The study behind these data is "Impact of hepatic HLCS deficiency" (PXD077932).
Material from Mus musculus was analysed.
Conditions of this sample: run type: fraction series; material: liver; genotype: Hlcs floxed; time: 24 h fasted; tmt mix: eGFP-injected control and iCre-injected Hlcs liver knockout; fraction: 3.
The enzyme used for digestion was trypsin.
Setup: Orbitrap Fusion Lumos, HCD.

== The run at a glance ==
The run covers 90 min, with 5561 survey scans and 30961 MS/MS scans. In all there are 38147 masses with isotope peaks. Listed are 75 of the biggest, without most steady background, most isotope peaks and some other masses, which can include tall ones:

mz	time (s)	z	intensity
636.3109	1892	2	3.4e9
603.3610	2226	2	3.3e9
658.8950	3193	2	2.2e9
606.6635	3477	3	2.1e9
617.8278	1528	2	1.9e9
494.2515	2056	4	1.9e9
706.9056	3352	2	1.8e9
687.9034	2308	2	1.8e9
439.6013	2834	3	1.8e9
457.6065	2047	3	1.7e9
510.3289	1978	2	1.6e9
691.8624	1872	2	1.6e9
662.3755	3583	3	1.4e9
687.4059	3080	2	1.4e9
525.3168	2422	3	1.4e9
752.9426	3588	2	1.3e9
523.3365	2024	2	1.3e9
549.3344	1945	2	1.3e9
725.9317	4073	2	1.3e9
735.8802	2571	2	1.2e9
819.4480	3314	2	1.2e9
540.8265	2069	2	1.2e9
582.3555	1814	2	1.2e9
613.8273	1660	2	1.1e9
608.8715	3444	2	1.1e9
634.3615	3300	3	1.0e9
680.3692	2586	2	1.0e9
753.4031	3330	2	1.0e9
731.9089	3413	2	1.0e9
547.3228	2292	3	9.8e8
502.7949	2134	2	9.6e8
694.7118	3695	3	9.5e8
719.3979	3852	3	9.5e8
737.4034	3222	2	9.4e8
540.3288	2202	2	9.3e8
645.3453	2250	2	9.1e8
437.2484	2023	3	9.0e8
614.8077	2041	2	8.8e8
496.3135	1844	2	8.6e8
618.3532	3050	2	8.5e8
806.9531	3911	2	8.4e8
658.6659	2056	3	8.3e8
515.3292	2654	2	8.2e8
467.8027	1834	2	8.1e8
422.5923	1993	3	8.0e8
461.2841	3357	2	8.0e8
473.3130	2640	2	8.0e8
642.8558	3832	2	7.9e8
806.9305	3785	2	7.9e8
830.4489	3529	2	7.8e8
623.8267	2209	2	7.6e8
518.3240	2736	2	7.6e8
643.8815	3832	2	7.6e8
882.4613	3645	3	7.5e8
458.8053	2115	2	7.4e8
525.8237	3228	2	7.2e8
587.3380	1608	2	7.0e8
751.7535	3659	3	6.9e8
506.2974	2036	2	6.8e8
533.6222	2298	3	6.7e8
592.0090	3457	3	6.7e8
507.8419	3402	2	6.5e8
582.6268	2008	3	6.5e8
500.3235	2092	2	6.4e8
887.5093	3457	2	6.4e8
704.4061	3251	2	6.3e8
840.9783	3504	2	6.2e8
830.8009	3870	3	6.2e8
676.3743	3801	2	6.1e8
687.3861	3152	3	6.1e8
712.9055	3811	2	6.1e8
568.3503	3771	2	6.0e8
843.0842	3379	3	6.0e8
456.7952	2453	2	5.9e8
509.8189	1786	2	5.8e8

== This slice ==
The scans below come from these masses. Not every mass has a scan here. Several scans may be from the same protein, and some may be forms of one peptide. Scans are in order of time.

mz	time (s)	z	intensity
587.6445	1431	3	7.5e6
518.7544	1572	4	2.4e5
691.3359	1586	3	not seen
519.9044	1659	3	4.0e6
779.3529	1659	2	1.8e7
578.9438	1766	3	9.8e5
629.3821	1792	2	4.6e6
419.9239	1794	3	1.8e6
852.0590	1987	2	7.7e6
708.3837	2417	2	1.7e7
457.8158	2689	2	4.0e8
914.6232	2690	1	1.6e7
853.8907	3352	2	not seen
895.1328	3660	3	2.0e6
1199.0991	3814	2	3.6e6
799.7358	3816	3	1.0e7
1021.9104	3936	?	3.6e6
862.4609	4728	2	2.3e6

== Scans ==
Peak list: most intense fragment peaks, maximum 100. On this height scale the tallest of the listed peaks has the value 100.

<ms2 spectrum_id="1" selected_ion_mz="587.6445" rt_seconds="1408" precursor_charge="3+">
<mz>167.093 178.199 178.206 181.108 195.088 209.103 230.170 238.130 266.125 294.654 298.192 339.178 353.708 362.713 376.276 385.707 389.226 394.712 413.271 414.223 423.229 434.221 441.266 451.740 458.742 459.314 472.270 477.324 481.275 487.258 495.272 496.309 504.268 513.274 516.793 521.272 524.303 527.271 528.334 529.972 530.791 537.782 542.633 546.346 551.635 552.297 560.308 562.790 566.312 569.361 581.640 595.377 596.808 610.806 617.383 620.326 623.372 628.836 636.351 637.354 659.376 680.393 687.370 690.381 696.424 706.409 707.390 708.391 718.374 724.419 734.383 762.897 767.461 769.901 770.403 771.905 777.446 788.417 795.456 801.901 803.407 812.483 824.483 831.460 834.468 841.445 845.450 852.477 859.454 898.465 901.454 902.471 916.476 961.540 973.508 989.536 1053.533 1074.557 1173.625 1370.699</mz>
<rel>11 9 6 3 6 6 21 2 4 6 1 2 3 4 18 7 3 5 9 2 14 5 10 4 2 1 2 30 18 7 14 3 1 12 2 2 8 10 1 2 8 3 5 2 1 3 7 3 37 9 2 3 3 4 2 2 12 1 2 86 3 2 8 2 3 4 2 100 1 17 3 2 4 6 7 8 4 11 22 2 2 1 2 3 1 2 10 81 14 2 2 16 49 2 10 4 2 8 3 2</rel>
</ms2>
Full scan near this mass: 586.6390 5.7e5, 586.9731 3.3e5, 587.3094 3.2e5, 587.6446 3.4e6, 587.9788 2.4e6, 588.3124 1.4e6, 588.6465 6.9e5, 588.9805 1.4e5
Shortlist:
1. (tmt)-PNM(ox)VTAGHAC(cam)TK(tmt) | 99%
Source protein: Fructose-bisphosphate aldolase B (Aldob, Q91Y97)
Peak annotations: 167.093 int GH-CO, 181.108 int HA-CO, 195.088 int GH, 209.103 int HA, 230.170 whole tag, 266.125 int AGH, 376.276 y1, 413.271 a2, 414.223 y5-H2O++, 423.229 y5++, 441.266 b2, 451.740 y6++, 459.314 y2-H2O, 477.324 y2, 487.258 y7++, 524.303 b3-CH4SO, 527.271 b8++, 537.782 y8++, 560.308 a3, 562.790 b9++, 566.312 precursor-CH4SO+++, 581.640 precursor-H2O+++, 620.326 y3-NH3, 623.372 b4-CH4SO, 637.354 y3, 659.376 a4, 687.370 b4, 690.381 y4-H2O, 708.391 y4, 724.419 b5-CH4SO, 770.403 b5-H2O, 788.417 b5, 795.456 b6-CH4SO, 831.460 a6, 841.445 b6-H2O, 845.450 y5, 852.477 b7-CH4SO, 859.454 b6, 898.465 b7-H2O, 902.471 y6, 916.476 b7, 973.508 y7, 989.536 b8-CH4SO, 1053.533 b8, 1074.557 y8, 1173.625 y9, 1370.699 y11-CH4SO

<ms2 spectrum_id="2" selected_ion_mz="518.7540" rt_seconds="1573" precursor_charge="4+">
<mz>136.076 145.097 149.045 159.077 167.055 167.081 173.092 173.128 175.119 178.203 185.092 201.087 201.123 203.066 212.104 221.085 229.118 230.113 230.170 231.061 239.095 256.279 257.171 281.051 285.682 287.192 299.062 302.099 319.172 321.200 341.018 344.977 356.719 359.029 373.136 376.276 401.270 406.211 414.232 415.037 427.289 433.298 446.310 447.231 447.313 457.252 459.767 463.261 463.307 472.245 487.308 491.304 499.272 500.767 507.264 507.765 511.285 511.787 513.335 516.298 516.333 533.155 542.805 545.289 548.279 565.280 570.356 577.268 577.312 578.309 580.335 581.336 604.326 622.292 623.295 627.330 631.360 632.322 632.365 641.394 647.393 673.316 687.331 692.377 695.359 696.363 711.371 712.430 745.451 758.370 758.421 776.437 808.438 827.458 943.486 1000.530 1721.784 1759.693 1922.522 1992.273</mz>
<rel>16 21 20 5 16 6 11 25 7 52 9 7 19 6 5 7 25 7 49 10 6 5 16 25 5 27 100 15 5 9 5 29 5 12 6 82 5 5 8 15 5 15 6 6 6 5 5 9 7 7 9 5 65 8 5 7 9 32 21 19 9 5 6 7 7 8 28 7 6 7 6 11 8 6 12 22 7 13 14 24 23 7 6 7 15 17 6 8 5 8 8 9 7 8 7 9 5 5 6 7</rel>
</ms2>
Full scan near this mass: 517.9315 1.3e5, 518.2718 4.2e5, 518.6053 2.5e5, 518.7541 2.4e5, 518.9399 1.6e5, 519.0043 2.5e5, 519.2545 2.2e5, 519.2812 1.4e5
Shortlist:
1. (tmt)-GPDQTTDDADDAAGHK(tmt) | 99%
Source protein: Regulatory-associated protein of mTOR (Rptor, Q8K4Q0)
Peak annotations: 230.170 whole tag, 257.171 y2++, 285.682 y3++, 287.192 b1, 302.099 int DDA, 321.200 y4++, 356.719 y5++, 373.136 int ADDA, 376.276 y1, 414.232 y6++, 499.272 b3, 507.264 y8++, 513.335 y2, 570.356 y3, 622.292 y10++, 627.330 b4, 641.394 y4, 712.430 y5, 827.458 y6

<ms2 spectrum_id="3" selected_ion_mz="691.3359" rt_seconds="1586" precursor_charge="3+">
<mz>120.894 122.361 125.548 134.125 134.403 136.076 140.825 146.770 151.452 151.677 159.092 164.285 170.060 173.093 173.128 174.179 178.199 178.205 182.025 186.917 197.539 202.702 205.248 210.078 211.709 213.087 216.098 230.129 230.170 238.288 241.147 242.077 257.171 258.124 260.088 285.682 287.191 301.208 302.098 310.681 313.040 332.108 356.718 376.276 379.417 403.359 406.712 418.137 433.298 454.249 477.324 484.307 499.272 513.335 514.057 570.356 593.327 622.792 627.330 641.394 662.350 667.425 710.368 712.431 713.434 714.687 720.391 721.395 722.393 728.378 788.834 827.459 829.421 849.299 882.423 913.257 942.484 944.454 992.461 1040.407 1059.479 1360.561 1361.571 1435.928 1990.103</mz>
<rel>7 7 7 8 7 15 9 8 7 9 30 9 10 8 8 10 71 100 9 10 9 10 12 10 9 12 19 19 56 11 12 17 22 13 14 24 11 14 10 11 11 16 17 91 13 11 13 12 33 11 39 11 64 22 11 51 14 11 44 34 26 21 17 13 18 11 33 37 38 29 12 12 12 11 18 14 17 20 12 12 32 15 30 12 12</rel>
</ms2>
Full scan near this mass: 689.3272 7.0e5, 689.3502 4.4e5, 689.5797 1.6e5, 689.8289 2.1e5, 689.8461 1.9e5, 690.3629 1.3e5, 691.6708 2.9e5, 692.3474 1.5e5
The same neutral mass as scan 2, in a different charge state and at about the same time. Shared peaks include scan 2's y2, y2++, y3, y3++, y4, y5, y5++ and y6.
Shortlist:
1. (tmt)-GPDQTTDDADDAAGHK(tmt) | 99%
Source protein: Regulatory-associated protein of mTOR (Rptor, Q8K4Q0)
Peak annotations: 230.170 whole tag, 257.171 y2++, 285.682 y3++, 287.191 b1, 302.098 int DDA, 332.108 int TDD, 356.718 y5++, 376.276 y1, 499.272 b3, 513.335 y2, 570.356 y3, 627.330 b4, 641.394 y4, 710.368 b5-H2O, 712.431 y5, 728.378 b5, 827.459 y6, 829.421 b6, 942.484 y7, 944.454 b7, 1059.479 b8, 1360.561 b11

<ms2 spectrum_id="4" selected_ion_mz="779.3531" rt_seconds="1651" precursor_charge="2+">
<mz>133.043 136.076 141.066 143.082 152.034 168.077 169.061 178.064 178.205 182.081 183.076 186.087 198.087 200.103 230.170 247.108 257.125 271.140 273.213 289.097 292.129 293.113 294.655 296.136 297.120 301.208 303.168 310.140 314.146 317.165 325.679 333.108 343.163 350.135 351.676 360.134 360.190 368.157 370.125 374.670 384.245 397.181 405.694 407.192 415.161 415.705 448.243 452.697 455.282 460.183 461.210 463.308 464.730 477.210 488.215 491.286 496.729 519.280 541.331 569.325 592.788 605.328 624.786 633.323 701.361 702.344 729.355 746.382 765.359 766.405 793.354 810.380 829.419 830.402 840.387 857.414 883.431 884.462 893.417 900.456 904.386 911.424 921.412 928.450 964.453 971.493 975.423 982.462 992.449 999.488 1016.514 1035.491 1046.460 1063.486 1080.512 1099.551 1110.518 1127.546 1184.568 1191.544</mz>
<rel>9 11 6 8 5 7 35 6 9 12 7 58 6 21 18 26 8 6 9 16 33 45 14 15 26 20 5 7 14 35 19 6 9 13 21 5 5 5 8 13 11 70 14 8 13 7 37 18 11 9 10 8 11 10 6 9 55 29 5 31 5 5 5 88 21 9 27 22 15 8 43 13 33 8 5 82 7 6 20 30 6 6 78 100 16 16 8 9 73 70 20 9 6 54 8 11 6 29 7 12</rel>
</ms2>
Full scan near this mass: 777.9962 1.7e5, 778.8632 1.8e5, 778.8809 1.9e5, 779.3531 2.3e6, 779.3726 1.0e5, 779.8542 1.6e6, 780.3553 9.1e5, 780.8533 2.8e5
Shortlist:
1. (tmt)-AM(ox)ANC(cam)QAAQGQY | 99%
Source protein: Fructose-bisphosphate aldolase B (Aldob, Q91Y97)
Peak annotations: 133.043 Imm-C(cam), 136.076 Imm-Y, 182.081 y1, 230.170 whole tag, 257.125 int AQG, 271.140 int QAA, 273.213 a1, 292.129 y2-H2O, 293.113 y2-NH3, 301.208 b1, 310.140 y2, 314.146 int QGQ, 350.135 y3-NH3, 360.134 int C(cam)QA, 384.245 b2-CH4SO, 448.243 b2, 455.282 b3-CH4SO, 477.210 y4-H2O, 491.286 a3, 519.280 b3, 569.325 b4-CH4SO, 605.328 a4, 633.323 b4, 729.355 b5-CH4SO, 765.359 y7, 793.354 b5, 857.414 b6-CH4SO, 893.417 a6, 904.386 b6-NH3, 921.412 b6, 928.450 b7-CH4SO, 964.453 a7, 975.423 b7-NH3, 992.449 b7, 999.488 b8-CH4SO, 1035.491 a8, 1046.460 b8-NH3, 1063.486 b8, 1127.546 b9-CH4SO, 1184.568 b10-CH4SO, 1191.544 b9

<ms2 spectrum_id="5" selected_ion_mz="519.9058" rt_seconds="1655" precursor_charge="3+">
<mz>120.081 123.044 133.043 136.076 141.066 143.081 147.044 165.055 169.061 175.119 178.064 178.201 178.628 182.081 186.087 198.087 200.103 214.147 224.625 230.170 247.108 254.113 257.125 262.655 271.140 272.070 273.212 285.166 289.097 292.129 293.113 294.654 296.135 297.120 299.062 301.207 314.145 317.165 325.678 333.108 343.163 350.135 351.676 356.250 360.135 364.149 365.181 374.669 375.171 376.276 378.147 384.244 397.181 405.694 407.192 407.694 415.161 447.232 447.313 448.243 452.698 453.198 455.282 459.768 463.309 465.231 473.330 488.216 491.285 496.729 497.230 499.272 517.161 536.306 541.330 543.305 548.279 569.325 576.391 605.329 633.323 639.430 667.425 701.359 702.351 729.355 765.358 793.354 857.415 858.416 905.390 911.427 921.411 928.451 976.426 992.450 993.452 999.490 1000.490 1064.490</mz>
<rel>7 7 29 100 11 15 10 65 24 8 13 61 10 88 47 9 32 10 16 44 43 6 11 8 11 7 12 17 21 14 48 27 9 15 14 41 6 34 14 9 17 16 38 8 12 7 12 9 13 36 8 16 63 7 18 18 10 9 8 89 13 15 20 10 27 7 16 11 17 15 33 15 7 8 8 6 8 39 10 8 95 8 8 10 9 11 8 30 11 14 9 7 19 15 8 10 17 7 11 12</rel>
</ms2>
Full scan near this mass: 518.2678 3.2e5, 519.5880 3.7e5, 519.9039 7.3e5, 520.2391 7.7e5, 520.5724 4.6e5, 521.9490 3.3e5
The same neutral mass as scan 4, in a different charge state and at about the same time. Recurring here: scan 4's b1, b2, b4, b5, b6, b7, y1 and y7.
Shortlist:
1. (tmt)-AM(ox)ANC(cam)QAAQGQY | 99%
Source protein: Fructose-bisphosphate aldolase B (Aldob, Q91Y97)
Peak annotations: 133.043 Imm-C(cam), 136.076 Imm-Y, 182.081 y1, 230.170 whole tag, 257.125 int AQG, 271.140 int QAA, 273.212 a1, 292.129 y2-H2O, 293.113 y2-NH3, 301.207 b1, 314.145 int QGQ, 350.135 y3-NH3, 360.135 int C(cam)QA, 384.244 b2-CH4SO, 448.243 b2, 455.282 b3-CH4SO, 491.285 a3, 569.325 b4-CH4SO, 605.329 a4, 633.323 b4, 729.355 b5-CH4SO, 765.358 y7, 793.354 b5, 857.415 b6-CH4SO, 921.411 b6, 928.451 b7-CH4SO, 992.450 b7, 999.490 b8-CH4SO

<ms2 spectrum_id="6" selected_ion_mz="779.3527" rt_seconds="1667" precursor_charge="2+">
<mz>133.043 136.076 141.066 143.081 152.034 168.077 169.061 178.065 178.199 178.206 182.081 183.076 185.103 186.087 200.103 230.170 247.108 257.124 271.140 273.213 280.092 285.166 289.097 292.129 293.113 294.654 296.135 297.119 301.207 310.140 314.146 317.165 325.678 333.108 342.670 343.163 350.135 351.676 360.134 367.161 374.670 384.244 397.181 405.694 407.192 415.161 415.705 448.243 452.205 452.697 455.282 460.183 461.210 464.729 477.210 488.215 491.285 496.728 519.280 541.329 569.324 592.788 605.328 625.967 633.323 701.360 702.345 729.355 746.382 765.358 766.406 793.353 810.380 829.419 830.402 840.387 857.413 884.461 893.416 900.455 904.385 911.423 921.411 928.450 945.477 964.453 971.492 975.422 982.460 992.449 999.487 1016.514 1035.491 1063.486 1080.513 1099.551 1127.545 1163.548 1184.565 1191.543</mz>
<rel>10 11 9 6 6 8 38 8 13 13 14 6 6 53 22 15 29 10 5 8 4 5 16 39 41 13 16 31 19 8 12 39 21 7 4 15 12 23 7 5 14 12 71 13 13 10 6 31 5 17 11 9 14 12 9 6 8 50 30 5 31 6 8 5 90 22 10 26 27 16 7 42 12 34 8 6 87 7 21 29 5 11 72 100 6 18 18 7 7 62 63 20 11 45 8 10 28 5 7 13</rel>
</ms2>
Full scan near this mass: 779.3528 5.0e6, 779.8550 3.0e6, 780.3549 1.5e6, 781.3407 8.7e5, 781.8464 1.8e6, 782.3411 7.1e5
Same precursor as scan 4 and at about the same time. The peaks in common include scan 4's b5, b6, b7, b8, b9, y1, y2 and y7.
Shortlist:
1. (tmt)-AM(ox)ANC(cam)QAAQGQY | 99%
Source protein: Fructose-bisphosphate aldolase B (Aldob, Q91Y97)
Peak annotations: 133.043 Imm-C(cam), 136.076 Imm-Y, 182.081 y1, 230.170 whole tag, 257.124 int AQG, 271.140 int QAA, 273.213 a1, 292.129 y2-H2O, 293.113 y2-NH3, 301.207 b1, 310.140 y2, 314.146 int QGQ, 350.135 y3-NH3, 360.134 int C(cam)QA, 367.161 y3, 384.244 b2-CH4SO, 448.243 b2, 455.282 b3-CH4SO, 477.210 y4-H2O, 491.285 a3, 519.280 b3, 569.324 b4-CH4SO, 605.328 a4, 633.323 b4, 729.355 b5-CH4SO, 765.358 y7, 793.353 b5, 857.413 b6-CH4SO, 893.416 a6, 904.385 b6-NH3, 921.411 b6, 928.450 b7-CH4SO, 964.453 a7, 975.422 b7-NH3, 992.449 b7, 999.487 b8-CH4SO, 1035.491 a8, 1063.486 b8, 1127.545 b9-CH4SO, 1163.548 a9, 1184.565 b10-CH4SO, 1191.543 b9

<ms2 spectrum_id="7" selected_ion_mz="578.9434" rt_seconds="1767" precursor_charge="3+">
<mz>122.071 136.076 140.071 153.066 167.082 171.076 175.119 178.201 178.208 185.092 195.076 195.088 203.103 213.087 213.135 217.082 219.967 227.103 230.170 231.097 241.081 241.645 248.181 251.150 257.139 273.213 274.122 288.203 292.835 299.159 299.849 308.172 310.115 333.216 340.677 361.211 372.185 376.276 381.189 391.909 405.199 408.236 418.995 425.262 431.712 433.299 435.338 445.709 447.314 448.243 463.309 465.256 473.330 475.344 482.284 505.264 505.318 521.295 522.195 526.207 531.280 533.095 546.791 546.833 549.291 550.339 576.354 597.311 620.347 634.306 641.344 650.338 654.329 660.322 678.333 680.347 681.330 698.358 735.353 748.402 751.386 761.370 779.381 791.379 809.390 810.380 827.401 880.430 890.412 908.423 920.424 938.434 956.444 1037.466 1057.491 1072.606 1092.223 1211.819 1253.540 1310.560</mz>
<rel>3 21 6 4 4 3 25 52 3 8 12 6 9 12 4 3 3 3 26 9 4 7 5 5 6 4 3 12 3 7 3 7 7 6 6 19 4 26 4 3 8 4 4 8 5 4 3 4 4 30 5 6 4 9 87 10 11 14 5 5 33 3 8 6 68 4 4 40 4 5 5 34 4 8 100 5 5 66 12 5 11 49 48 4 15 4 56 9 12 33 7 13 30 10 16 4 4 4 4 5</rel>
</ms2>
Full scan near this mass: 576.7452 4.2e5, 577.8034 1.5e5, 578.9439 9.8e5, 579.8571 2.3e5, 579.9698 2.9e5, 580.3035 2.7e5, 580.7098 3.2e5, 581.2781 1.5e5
Shortlist:
1. (tmt)-MSTETEETDGHLR | 99%
Source protein: Isoform 2 of Ubiquitin carboxyl-terminal hydrolase 15 (Usp15, Q8R5H1-2) (or a close relative)
Peak annotations: 175.119 y1, 195.088 int GH, 203.103 int TE-CO, 213.087 int TE-H2O, 213.135 y3++, 217.082 int TD, 230.170 whole tag, 231.097 int TE, 241.645 y4++, 251.150 int HL, 288.203 y2, 299.159 y5++, 308.172 int GHL, 310.115 int DGH, 333.216 a1, 340.677 y6-H2O++, 361.211 b1, 405.199 y7-H2O++, 408.236 y3-NH3, 425.262 y3, 448.243 b2, 465.256 y4-NH3, 482.284 y4, 521.295 a3, 531.280 b3-H2O, 549.291 b3, 597.311 y5, 650.338 a4, 660.322 b4-H2O, 678.333 b4, 680.347 y6-H2O, 681.330 y6-NH3, 698.358 y6, 751.386 a5, 761.370 b5-H2O, 779.381 b5, 809.390 y7-H2O, 810.380 y7-NH3, 827.401 y7, 880.430 a6, 890.412 b6-H2O, 908.423 b6, 938.434 y8-H2O, 956.444 y8, 1037.466 b7, 1057.491 y9, 1253.540 b9, 1310.560 b10

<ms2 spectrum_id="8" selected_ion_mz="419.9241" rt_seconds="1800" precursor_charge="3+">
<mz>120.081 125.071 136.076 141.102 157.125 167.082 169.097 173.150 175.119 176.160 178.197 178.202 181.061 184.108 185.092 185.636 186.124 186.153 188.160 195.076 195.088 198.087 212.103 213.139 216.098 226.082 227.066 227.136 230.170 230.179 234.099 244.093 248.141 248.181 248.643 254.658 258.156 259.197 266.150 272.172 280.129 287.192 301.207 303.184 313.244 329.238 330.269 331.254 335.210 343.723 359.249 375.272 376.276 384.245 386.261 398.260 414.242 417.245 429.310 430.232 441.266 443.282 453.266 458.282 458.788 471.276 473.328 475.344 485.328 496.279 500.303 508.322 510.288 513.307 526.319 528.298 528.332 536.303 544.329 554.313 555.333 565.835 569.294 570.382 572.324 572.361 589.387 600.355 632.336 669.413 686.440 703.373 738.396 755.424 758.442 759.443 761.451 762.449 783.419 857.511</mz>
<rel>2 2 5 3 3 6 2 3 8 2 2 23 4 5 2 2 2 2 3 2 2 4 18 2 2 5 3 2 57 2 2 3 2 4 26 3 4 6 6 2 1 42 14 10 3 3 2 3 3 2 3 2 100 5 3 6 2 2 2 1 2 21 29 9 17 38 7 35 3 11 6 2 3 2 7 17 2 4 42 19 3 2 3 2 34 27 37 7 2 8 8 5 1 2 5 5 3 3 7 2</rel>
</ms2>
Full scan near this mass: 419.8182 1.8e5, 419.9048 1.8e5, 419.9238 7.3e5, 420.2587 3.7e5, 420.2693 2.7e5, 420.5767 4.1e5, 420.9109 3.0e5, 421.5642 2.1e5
Shortlist:
1. (tmt)-GPSTPNVK(tmt) | 99%
Source protein: Isoform 2 of Ubiquitin carboxyl-terminal hydrolase 15 (Usp15, Q8R5H1-2)
Peak annotations: 167.082 int PS-H2O, 184.108 int PN-CO, 185.092 int PS, 212.103 int PN, 230.170 whole tag, 259.197 a1, 287.192 b1, 335.210 y4-NH3++, 343.723 y4++, 359.249 y1-NH3, 376.276 y1, 384.245 b2, 443.282 a3, 453.266 b3-H2O, 471.276 b3, 475.344 y2, 544.329 a4, 554.313 b4-H2O, 572.324 b4, 572.361 y3-NH3, 589.387 y3, 669.413 y4-NH3, 686.440 y4, 755.424 a6, 783.419 b6

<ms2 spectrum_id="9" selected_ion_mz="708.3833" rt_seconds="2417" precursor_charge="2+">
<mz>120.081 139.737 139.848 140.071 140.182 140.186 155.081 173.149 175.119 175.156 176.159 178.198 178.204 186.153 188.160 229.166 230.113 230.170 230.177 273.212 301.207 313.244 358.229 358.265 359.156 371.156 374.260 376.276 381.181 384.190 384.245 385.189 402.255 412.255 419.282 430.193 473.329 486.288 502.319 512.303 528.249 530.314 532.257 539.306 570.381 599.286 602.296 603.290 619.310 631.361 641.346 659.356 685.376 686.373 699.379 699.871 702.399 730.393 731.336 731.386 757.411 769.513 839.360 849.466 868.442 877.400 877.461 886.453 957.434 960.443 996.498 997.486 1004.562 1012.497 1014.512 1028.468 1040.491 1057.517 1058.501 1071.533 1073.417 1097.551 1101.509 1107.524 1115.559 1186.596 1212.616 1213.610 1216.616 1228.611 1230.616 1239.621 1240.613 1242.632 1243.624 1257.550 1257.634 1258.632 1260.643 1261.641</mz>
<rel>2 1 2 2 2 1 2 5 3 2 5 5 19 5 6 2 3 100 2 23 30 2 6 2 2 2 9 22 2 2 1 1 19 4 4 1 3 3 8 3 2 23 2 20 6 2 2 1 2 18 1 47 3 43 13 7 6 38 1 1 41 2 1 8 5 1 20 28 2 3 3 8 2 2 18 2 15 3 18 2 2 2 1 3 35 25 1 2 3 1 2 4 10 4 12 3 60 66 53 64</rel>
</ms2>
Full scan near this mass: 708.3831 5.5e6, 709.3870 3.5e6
Shortlist:
1. (tmt)-ATQEAFM(diox)K(tmt) | 90%
Source protein: Fructose-bisphosphate aldolase B (Aldob, Q91Y97)
Peak annotations: 120.081 Imm-F, 230.113 int TQ, 230.170 whole tag, 273.212 a1, 301.207 b1, 358.265 y1-H2O, 359.156 int TQE, 374.260 a2, 376.276 y1, 384.245 b2-H2O, 402.255 b2, 430.193 int TQEA, 502.319 a3, 512.303 b3-H2O, 530.314 b3, 539.306 y2, 631.361 a4, 641.346 b4-H2O, 659.356 b4, 686.373 y3, 699.379 precursor-H2O++, 699.871 precursor-NH3++, 702.399 a5, 730.393 b5, 757.411 y4, 849.466 a6, 868.442 y5-H2O, 877.461 b6, 886.453 y5, 996.498 y6-H2O, 997.486 y6-NH3, 1012.497 a7, 1014.512 y6, 1040.491 b7, 1097.551 y7-H2O, 1115.559 y7

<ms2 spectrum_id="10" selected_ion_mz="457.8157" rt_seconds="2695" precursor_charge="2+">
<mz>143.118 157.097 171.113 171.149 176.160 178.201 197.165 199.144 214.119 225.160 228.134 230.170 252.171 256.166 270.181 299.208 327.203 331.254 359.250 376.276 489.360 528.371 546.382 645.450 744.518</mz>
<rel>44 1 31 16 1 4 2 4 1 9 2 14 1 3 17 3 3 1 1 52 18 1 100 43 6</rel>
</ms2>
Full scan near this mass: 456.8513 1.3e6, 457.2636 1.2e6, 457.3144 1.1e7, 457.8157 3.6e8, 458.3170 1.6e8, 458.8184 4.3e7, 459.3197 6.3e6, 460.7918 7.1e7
Shortlist:
1. GIVVGIK(tmt) | 99%
Source protein: Fructose-bisphosphate aldolase B (Aldob, Q91Y97)
Peak annotations: 143.118 a2, 157.097 int VG, 171.113 b2, 171.149 int VV-CO, 199.144 int VV, 230.170 whole tag, 252.171 b3-H2O, 256.166 int VVG, 270.181 b3, 359.250 y1-NH3, 376.276 y1, 489.360 y2, 528.371 y3-H2O, 546.382 y3, 645.450 y4, 744.518 y5

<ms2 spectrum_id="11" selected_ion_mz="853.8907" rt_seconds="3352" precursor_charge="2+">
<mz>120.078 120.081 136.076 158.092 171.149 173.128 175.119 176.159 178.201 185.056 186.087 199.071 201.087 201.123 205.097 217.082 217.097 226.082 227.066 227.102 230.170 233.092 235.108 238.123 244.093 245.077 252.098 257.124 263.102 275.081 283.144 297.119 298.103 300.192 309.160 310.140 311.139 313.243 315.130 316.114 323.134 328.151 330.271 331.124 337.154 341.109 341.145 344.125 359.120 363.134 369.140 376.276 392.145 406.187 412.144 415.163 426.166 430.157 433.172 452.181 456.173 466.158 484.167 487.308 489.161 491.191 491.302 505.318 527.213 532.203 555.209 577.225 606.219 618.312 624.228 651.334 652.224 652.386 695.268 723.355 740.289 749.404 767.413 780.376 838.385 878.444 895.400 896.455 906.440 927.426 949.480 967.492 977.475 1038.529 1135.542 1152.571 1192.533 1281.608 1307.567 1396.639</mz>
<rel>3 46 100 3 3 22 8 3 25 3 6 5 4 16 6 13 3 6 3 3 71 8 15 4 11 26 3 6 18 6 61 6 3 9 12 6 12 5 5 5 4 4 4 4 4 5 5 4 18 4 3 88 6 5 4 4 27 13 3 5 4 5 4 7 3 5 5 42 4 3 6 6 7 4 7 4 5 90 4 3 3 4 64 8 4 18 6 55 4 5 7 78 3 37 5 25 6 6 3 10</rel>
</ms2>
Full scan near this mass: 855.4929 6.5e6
Shortlist:
1. YFDENAAEDFEK(tmt) | 99%
Source protein: Isoform 2 of Ubiquitin carboxyl-terminal hydrolase 15 (Usp15, Q8R5H1-2) (or a close relative)
Peak annotations: 120.081 Imm-F, 136.076 Imm-Y, 158.092 int NA-CO, 186.087 int NA, 201.087 int AE, 217.082 int DE-CO, 226.082 int EN-H2O, 227.066 int DE-H2O, 230.170 whole tag, 235.108 int FD-CO, 244.093 int EN, 245.077 int DE, 257.124 int NAA, 263.102 int FD, 283.144 a2, 297.119 int ENA-H2O, 298.103 int AED-H2O, 311.139 b2, 315.130 int ENA, 316.114 int AED, 341.109 int DEN-H2O, 359.120 int DEN, 376.276 y1, 392.145 int FDE, 426.166 b3, 430.157 int DENA, 487.308 y2-H2O, 505.318 y2, 527.213 a4, 555.209 b4, 652.224 b5-NH3, 652.386 y3, 740.289 b6, 749.404 y4-H2O, 767.413 y4, 878.444 y5-H2O, 896.455 y5, 949.480 y6-H2O, 967.492 y6, 1038.529 y7, 1135.542 y8-NH3, 1152.571 y8, 1281.608 y9, 1396.639 y10

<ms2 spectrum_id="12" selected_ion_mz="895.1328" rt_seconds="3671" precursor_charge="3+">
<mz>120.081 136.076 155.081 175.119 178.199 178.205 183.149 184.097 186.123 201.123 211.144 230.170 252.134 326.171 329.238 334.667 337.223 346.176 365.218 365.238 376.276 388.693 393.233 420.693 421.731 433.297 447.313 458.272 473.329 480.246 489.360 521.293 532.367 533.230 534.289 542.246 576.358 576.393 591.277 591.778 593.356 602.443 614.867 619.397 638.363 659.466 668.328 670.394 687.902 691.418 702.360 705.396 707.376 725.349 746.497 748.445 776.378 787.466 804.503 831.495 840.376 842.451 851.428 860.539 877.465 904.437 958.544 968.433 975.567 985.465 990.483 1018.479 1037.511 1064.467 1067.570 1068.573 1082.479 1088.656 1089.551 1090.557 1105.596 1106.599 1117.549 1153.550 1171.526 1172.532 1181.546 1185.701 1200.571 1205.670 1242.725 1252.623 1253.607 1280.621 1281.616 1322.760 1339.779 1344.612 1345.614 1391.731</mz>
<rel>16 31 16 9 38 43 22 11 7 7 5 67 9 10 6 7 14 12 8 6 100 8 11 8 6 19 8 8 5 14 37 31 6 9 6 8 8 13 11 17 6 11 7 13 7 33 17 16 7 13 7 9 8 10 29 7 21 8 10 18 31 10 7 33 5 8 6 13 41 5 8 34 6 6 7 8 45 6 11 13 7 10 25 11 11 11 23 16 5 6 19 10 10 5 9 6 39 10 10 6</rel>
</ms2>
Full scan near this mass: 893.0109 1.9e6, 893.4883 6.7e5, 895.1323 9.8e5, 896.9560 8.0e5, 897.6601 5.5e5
Shortlist:
1. (tmt)-YQM(ox)GDQNVYPGPIDNSGLLK(tmt) | 99%
Source protein: Isoform 2 of Ubiquitin carboxyl-terminal hydrolase 15 (Usp15, Q8R5H1-2) (or a close relative)
Peak annotations: 136.076 Imm-Y, 155.081 int PG, 183.149 int PI-CO, 211.144 int PI, 230.170 whole tag, 252.134 int PGP, 326.171 int PID, 365.218 int PGPI, 365.238 a1, 376.276 y1, 393.233 b1, 480.246 int PGPID, 489.360 y2, 521.293 b2, 593.356 y9++, 602.443 y3, 659.466 y4, 668.328 b3, 670.394 y11++, 725.349 b4, 746.497 y5, 776.378 b5-CH4SO, 840.376 b5, 860.539 y6, 904.437 b6-CH4SO, 958.544 y7-NH3, 968.433 b6, 975.567 y7, 1018.479 b7-CH4SO, 1064.467 b7-H2O, 1082.479 b7, 1088.656 y8, 1117.549 b8-CH4SO, 1153.550 a8, 1181.546 b8, 1185.701 y9, 1242.725 y10, 1322.760 y11-NH3, 1339.779 y11, 1344.612 b9, 1345.614 b9 isotope

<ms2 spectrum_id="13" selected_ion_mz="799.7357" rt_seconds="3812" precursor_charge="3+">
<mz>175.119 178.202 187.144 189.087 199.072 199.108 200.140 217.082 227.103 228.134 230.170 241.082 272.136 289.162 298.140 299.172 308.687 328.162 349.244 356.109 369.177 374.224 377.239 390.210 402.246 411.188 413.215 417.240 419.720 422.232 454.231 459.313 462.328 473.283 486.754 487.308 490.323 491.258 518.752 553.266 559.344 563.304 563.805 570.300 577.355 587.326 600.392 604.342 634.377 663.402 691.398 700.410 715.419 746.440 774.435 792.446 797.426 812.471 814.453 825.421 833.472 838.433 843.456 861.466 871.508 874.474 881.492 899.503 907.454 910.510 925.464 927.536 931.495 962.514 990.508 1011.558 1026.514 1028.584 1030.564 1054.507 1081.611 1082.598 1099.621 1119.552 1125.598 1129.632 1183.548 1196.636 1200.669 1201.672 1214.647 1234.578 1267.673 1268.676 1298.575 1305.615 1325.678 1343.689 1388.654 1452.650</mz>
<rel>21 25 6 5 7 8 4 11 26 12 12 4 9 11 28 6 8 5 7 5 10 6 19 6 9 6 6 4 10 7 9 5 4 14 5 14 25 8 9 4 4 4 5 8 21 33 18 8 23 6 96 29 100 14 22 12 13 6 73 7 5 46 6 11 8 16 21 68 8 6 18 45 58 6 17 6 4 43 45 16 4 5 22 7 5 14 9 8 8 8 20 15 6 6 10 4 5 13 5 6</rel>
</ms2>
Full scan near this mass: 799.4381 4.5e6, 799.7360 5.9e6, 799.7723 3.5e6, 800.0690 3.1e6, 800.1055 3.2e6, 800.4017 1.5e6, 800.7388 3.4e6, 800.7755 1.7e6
Shortlist:
1. (tmt)-FLSGGM(ox)SEEDATLNLNAINR | 99%
Source protein: Fructose-bisphosphate aldolase B (Aldob, Q91Y97)
Peak annotations: 175.119 y1, 189.087 int SE-CO, 199.072 int SE-H2O, 200.140 int LN-CO, 217.082 int SE, 228.134 int LN, 230.170 whole tag, 272.136 y2-NH3, 289.162 y2, 299.172 int LNA, 349.244 a1, 377.239 b1, 402.246 y3, 413.215 int NLNA, 462.328 a2, 473.283 y4, 490.323 b2, 559.344 b3-H2O, 570.300 y5-NH3, 577.355 b3, 587.326 y5, 634.377 b4, 663.402 a5, 691.398 b5, 700.410 y6, 774.435 b6-CH4SO, 797.426 y7-NH3, 814.453 y7, 838.433 b6, 861.466 b7-CH4SO, 907.454 b7-H2O, 910.510 y8-NH3, 925.464 b7, 927.536 y8, 990.508 b8-CH4SO, 1011.558 y9-NH3, 1026.514 a8, 1028.584 y9, 1054.507 b8, 1081.611 y10-H2O, 1082.598 y10-NH3, 1099.621 y10, 1119.552 b9-CH4SO, 1183.548 b9, 1196.636 y11-H2O, 1214.647 y11, 1234.578 b10-CH4SO, 1298.575 b10, 1305.615 b11-CH4SO, 1325.678 y12-H2O, 1343.689 y12, 1452.650 b12-H2O

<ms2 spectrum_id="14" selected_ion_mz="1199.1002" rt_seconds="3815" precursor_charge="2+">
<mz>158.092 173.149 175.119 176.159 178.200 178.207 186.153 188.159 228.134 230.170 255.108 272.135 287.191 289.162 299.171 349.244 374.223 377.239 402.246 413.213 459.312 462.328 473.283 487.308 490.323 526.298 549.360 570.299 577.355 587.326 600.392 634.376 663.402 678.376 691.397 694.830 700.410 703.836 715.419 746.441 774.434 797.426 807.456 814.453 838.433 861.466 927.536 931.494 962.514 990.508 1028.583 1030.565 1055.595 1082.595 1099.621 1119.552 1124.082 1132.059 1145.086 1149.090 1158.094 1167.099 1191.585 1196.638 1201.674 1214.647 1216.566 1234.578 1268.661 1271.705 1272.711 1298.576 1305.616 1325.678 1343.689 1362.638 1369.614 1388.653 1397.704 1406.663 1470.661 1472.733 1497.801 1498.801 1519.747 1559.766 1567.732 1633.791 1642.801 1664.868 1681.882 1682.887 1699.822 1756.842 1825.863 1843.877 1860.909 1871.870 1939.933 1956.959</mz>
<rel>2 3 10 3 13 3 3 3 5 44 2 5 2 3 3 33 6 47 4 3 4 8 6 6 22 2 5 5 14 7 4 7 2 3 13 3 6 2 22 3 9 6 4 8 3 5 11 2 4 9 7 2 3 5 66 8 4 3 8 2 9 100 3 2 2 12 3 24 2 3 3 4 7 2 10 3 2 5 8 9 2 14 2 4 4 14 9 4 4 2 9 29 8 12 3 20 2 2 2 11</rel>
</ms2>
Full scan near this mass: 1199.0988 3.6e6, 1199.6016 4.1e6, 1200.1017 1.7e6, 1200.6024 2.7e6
Same neutral mass as scan 13, in a different charge state and at about the same time. The peaks in common include scan 13's y5, y6, y7, y8, y9, y10, y11 and y12.
Shortlist:
1. (tmt)-FLSGGM(ox)SEEDATLNLNAINR | 99%
Source protein: Fructose-bisphosphate aldolase B (Aldob, Q91Y97)
Peak annotations: 158.092 y1-NH3, 175.119 y1, 228.134 int LN, 230.170 whole tag, 272.135 y2-NH3, 289.162 y2, 299.171 int LNA, 349.244 a1, 377.239 b1, 402.246 y3, 413.213 int NLNA, 462.328 a2, 473.283 y4, 490.323 b2, 549.360 a3, 570.299 y5-NH3, 577.355 b3, 587.326 y5, 634.376 b4, 663.402 a5, 691.397 b5, 700.410 y6, 774.434 b6-CH4SO, 797.426 y7-NH3, 814.453 y7, 838.433 b6, 861.466 b7-CH4SO, 927.536 y8, 990.508 b8-CH4SO, 1028.583 y9, 1082.595 y10-NH3, 1099.621 y10, 1119.552 b9-CH4SO, 1167.099 precursor-CH4SO++, 1196.638 y11-H2O, 1214.647 y11, 1234.578 b10-CH4SO, 1298.576 b10, 1305.616 b11-CH4SO, 1325.678 y12-H2O, 1343.689 y12, 1369.614 b11, 1406.663 b12-CH4SO, 1470.661 b12, 1472.733 y13, 1519.747 b13-CH4SO, 1559.766 y14, 1633.791 b14-CH4SO, 1642.801 y15-CH4SO, 1699.822 y16-CH4SO, 1756.842 y17-CH4SO, 1843.877 y18-CH4SO, 1860.909 b16-CH4SO, 1956.959 y19-CH4SO

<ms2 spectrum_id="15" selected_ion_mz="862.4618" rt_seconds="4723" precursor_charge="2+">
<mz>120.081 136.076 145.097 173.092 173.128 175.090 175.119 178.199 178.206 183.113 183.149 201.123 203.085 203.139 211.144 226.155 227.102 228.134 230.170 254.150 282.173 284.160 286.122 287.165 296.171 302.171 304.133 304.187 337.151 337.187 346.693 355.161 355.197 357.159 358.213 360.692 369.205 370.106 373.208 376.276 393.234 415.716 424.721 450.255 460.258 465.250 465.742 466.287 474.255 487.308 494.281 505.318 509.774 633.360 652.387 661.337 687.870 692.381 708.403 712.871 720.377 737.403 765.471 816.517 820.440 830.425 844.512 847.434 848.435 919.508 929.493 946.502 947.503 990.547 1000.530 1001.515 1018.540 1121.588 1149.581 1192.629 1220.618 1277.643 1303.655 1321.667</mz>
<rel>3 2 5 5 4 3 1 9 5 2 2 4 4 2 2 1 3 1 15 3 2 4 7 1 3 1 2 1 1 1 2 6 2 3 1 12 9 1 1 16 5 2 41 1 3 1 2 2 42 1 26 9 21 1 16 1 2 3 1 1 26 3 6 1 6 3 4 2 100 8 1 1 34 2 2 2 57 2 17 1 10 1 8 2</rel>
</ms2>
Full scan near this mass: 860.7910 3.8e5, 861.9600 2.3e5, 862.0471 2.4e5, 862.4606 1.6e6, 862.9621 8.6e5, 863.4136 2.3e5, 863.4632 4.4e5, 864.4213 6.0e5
Shortlist:
1. (tmt)-YTPEQVAMATVTAL | 99%
Source protein: Fructose-bisphosphate aldolase B (Aldob, Q91Y97)
Peak annotations: 136.076 Imm-Y, 145.097 int AT-CO, 173.092 int AT, 173.128 int TV-CO, 175.090 int AM-CO, 183.113 int TV-H2O, 201.123 int TV, 203.085 int AM, 203.139 y2, 227.102 int PE, 228.134 int QV, 230.170 whole tag, 284.160 int TVT-H2O, 286.122 int MAT-H2O, 302.171 int TVT, 304.133 int MAT, 304.187 y3, 337.151 int PEQ-H2O, 355.161 int PEQ, 373.208 int ATVT, 393.234 b1, 466.287 a2, 494.281 b2, 692.381 a4, 720.377 b4, 820.440 a5, 830.425 b5-H2O, 848.435 b5, 919.508 a6, 929.493 b6-H2O, 947.503 b6, 990.547 a7, 1000.530 b7-H2O, 1001.515 b7-NH3, 1018.540 b7, 1121.588 a8, 1149.581 b8, 1192.629 a9, 1220.618 b9, 1303.655 b10-H2O, 1321.667 b10

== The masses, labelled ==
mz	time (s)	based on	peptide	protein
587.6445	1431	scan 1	(tmt)-PNM(ox)VTAGHAC(cam)TK(tmt)	Aldob
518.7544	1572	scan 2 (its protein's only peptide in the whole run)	(tmt)-GPDQTTDDADDAAGHK(tmt)	Rptor (rests on one peptide)
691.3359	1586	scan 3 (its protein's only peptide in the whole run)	(tmt)-GPDQTTDDADDAAGHK(tmt)	Rptor (rests on one peptide)
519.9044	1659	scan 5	(tmt)-AM(ox)ANC(cam)QAAQGQY	Aldob
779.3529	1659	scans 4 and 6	(tmt)-AM(ox)ANC(cam)QAAQGQY	Aldob
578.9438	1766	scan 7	(tmt)-MSTETEETDGHLR	Usp15 (or a close relative)
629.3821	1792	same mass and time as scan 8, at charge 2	(tmt)-GPSTPNVK(tmt)	Usp15
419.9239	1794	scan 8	(tmt)-GPSTPNVK(tmt)	Usp15
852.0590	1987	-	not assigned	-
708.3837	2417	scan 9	(tmt)-ATQEAFM(diox)K(tmt)	Aldob
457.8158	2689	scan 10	GIVVGIK(tmt)	Aldob
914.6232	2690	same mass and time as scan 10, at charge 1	GIVVGIK(tmt)	Aldob
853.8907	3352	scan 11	YFDENAAEDFEK(tmt)	Usp15 (or a close relative)
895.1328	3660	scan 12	(tmt)-YQM(ox)GDQNVYPGPIDNSGLLK(tmt)	Usp15 (or a close relative)
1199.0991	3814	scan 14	(tmt)-FLSGGM(ox)SEEDATLNLNAINR	Aldob
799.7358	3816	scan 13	(tmt)-FLSGGM(ox)SEEDATLNLNAINR	Aldob
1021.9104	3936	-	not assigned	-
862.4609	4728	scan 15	(tmt)-YTPEQVAMATVTAL	Aldob

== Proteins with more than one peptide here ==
- Scans 1, 4, 5, 6, 9, 10, 13, 14 and 15: 6 peptides of Fructose-bisphosphate aldolase B (Aldob, Q91Y97). These scans cover residues 102-108, 231-242, 244-257, 270-289, 323-330 and 332-343 of its 364 residues.
- Scans 7, 8, 11 and 12: 4 peptides of Isoform 2 of Ubiquitin carboxyl-terminal hydrolase 15 (Usp15, Q8R5H1-2). These scans cover residues 54-73, 224-231, 592-604 and 733-744 of its 953 residues. 3 of the peptides could also come from a close relative.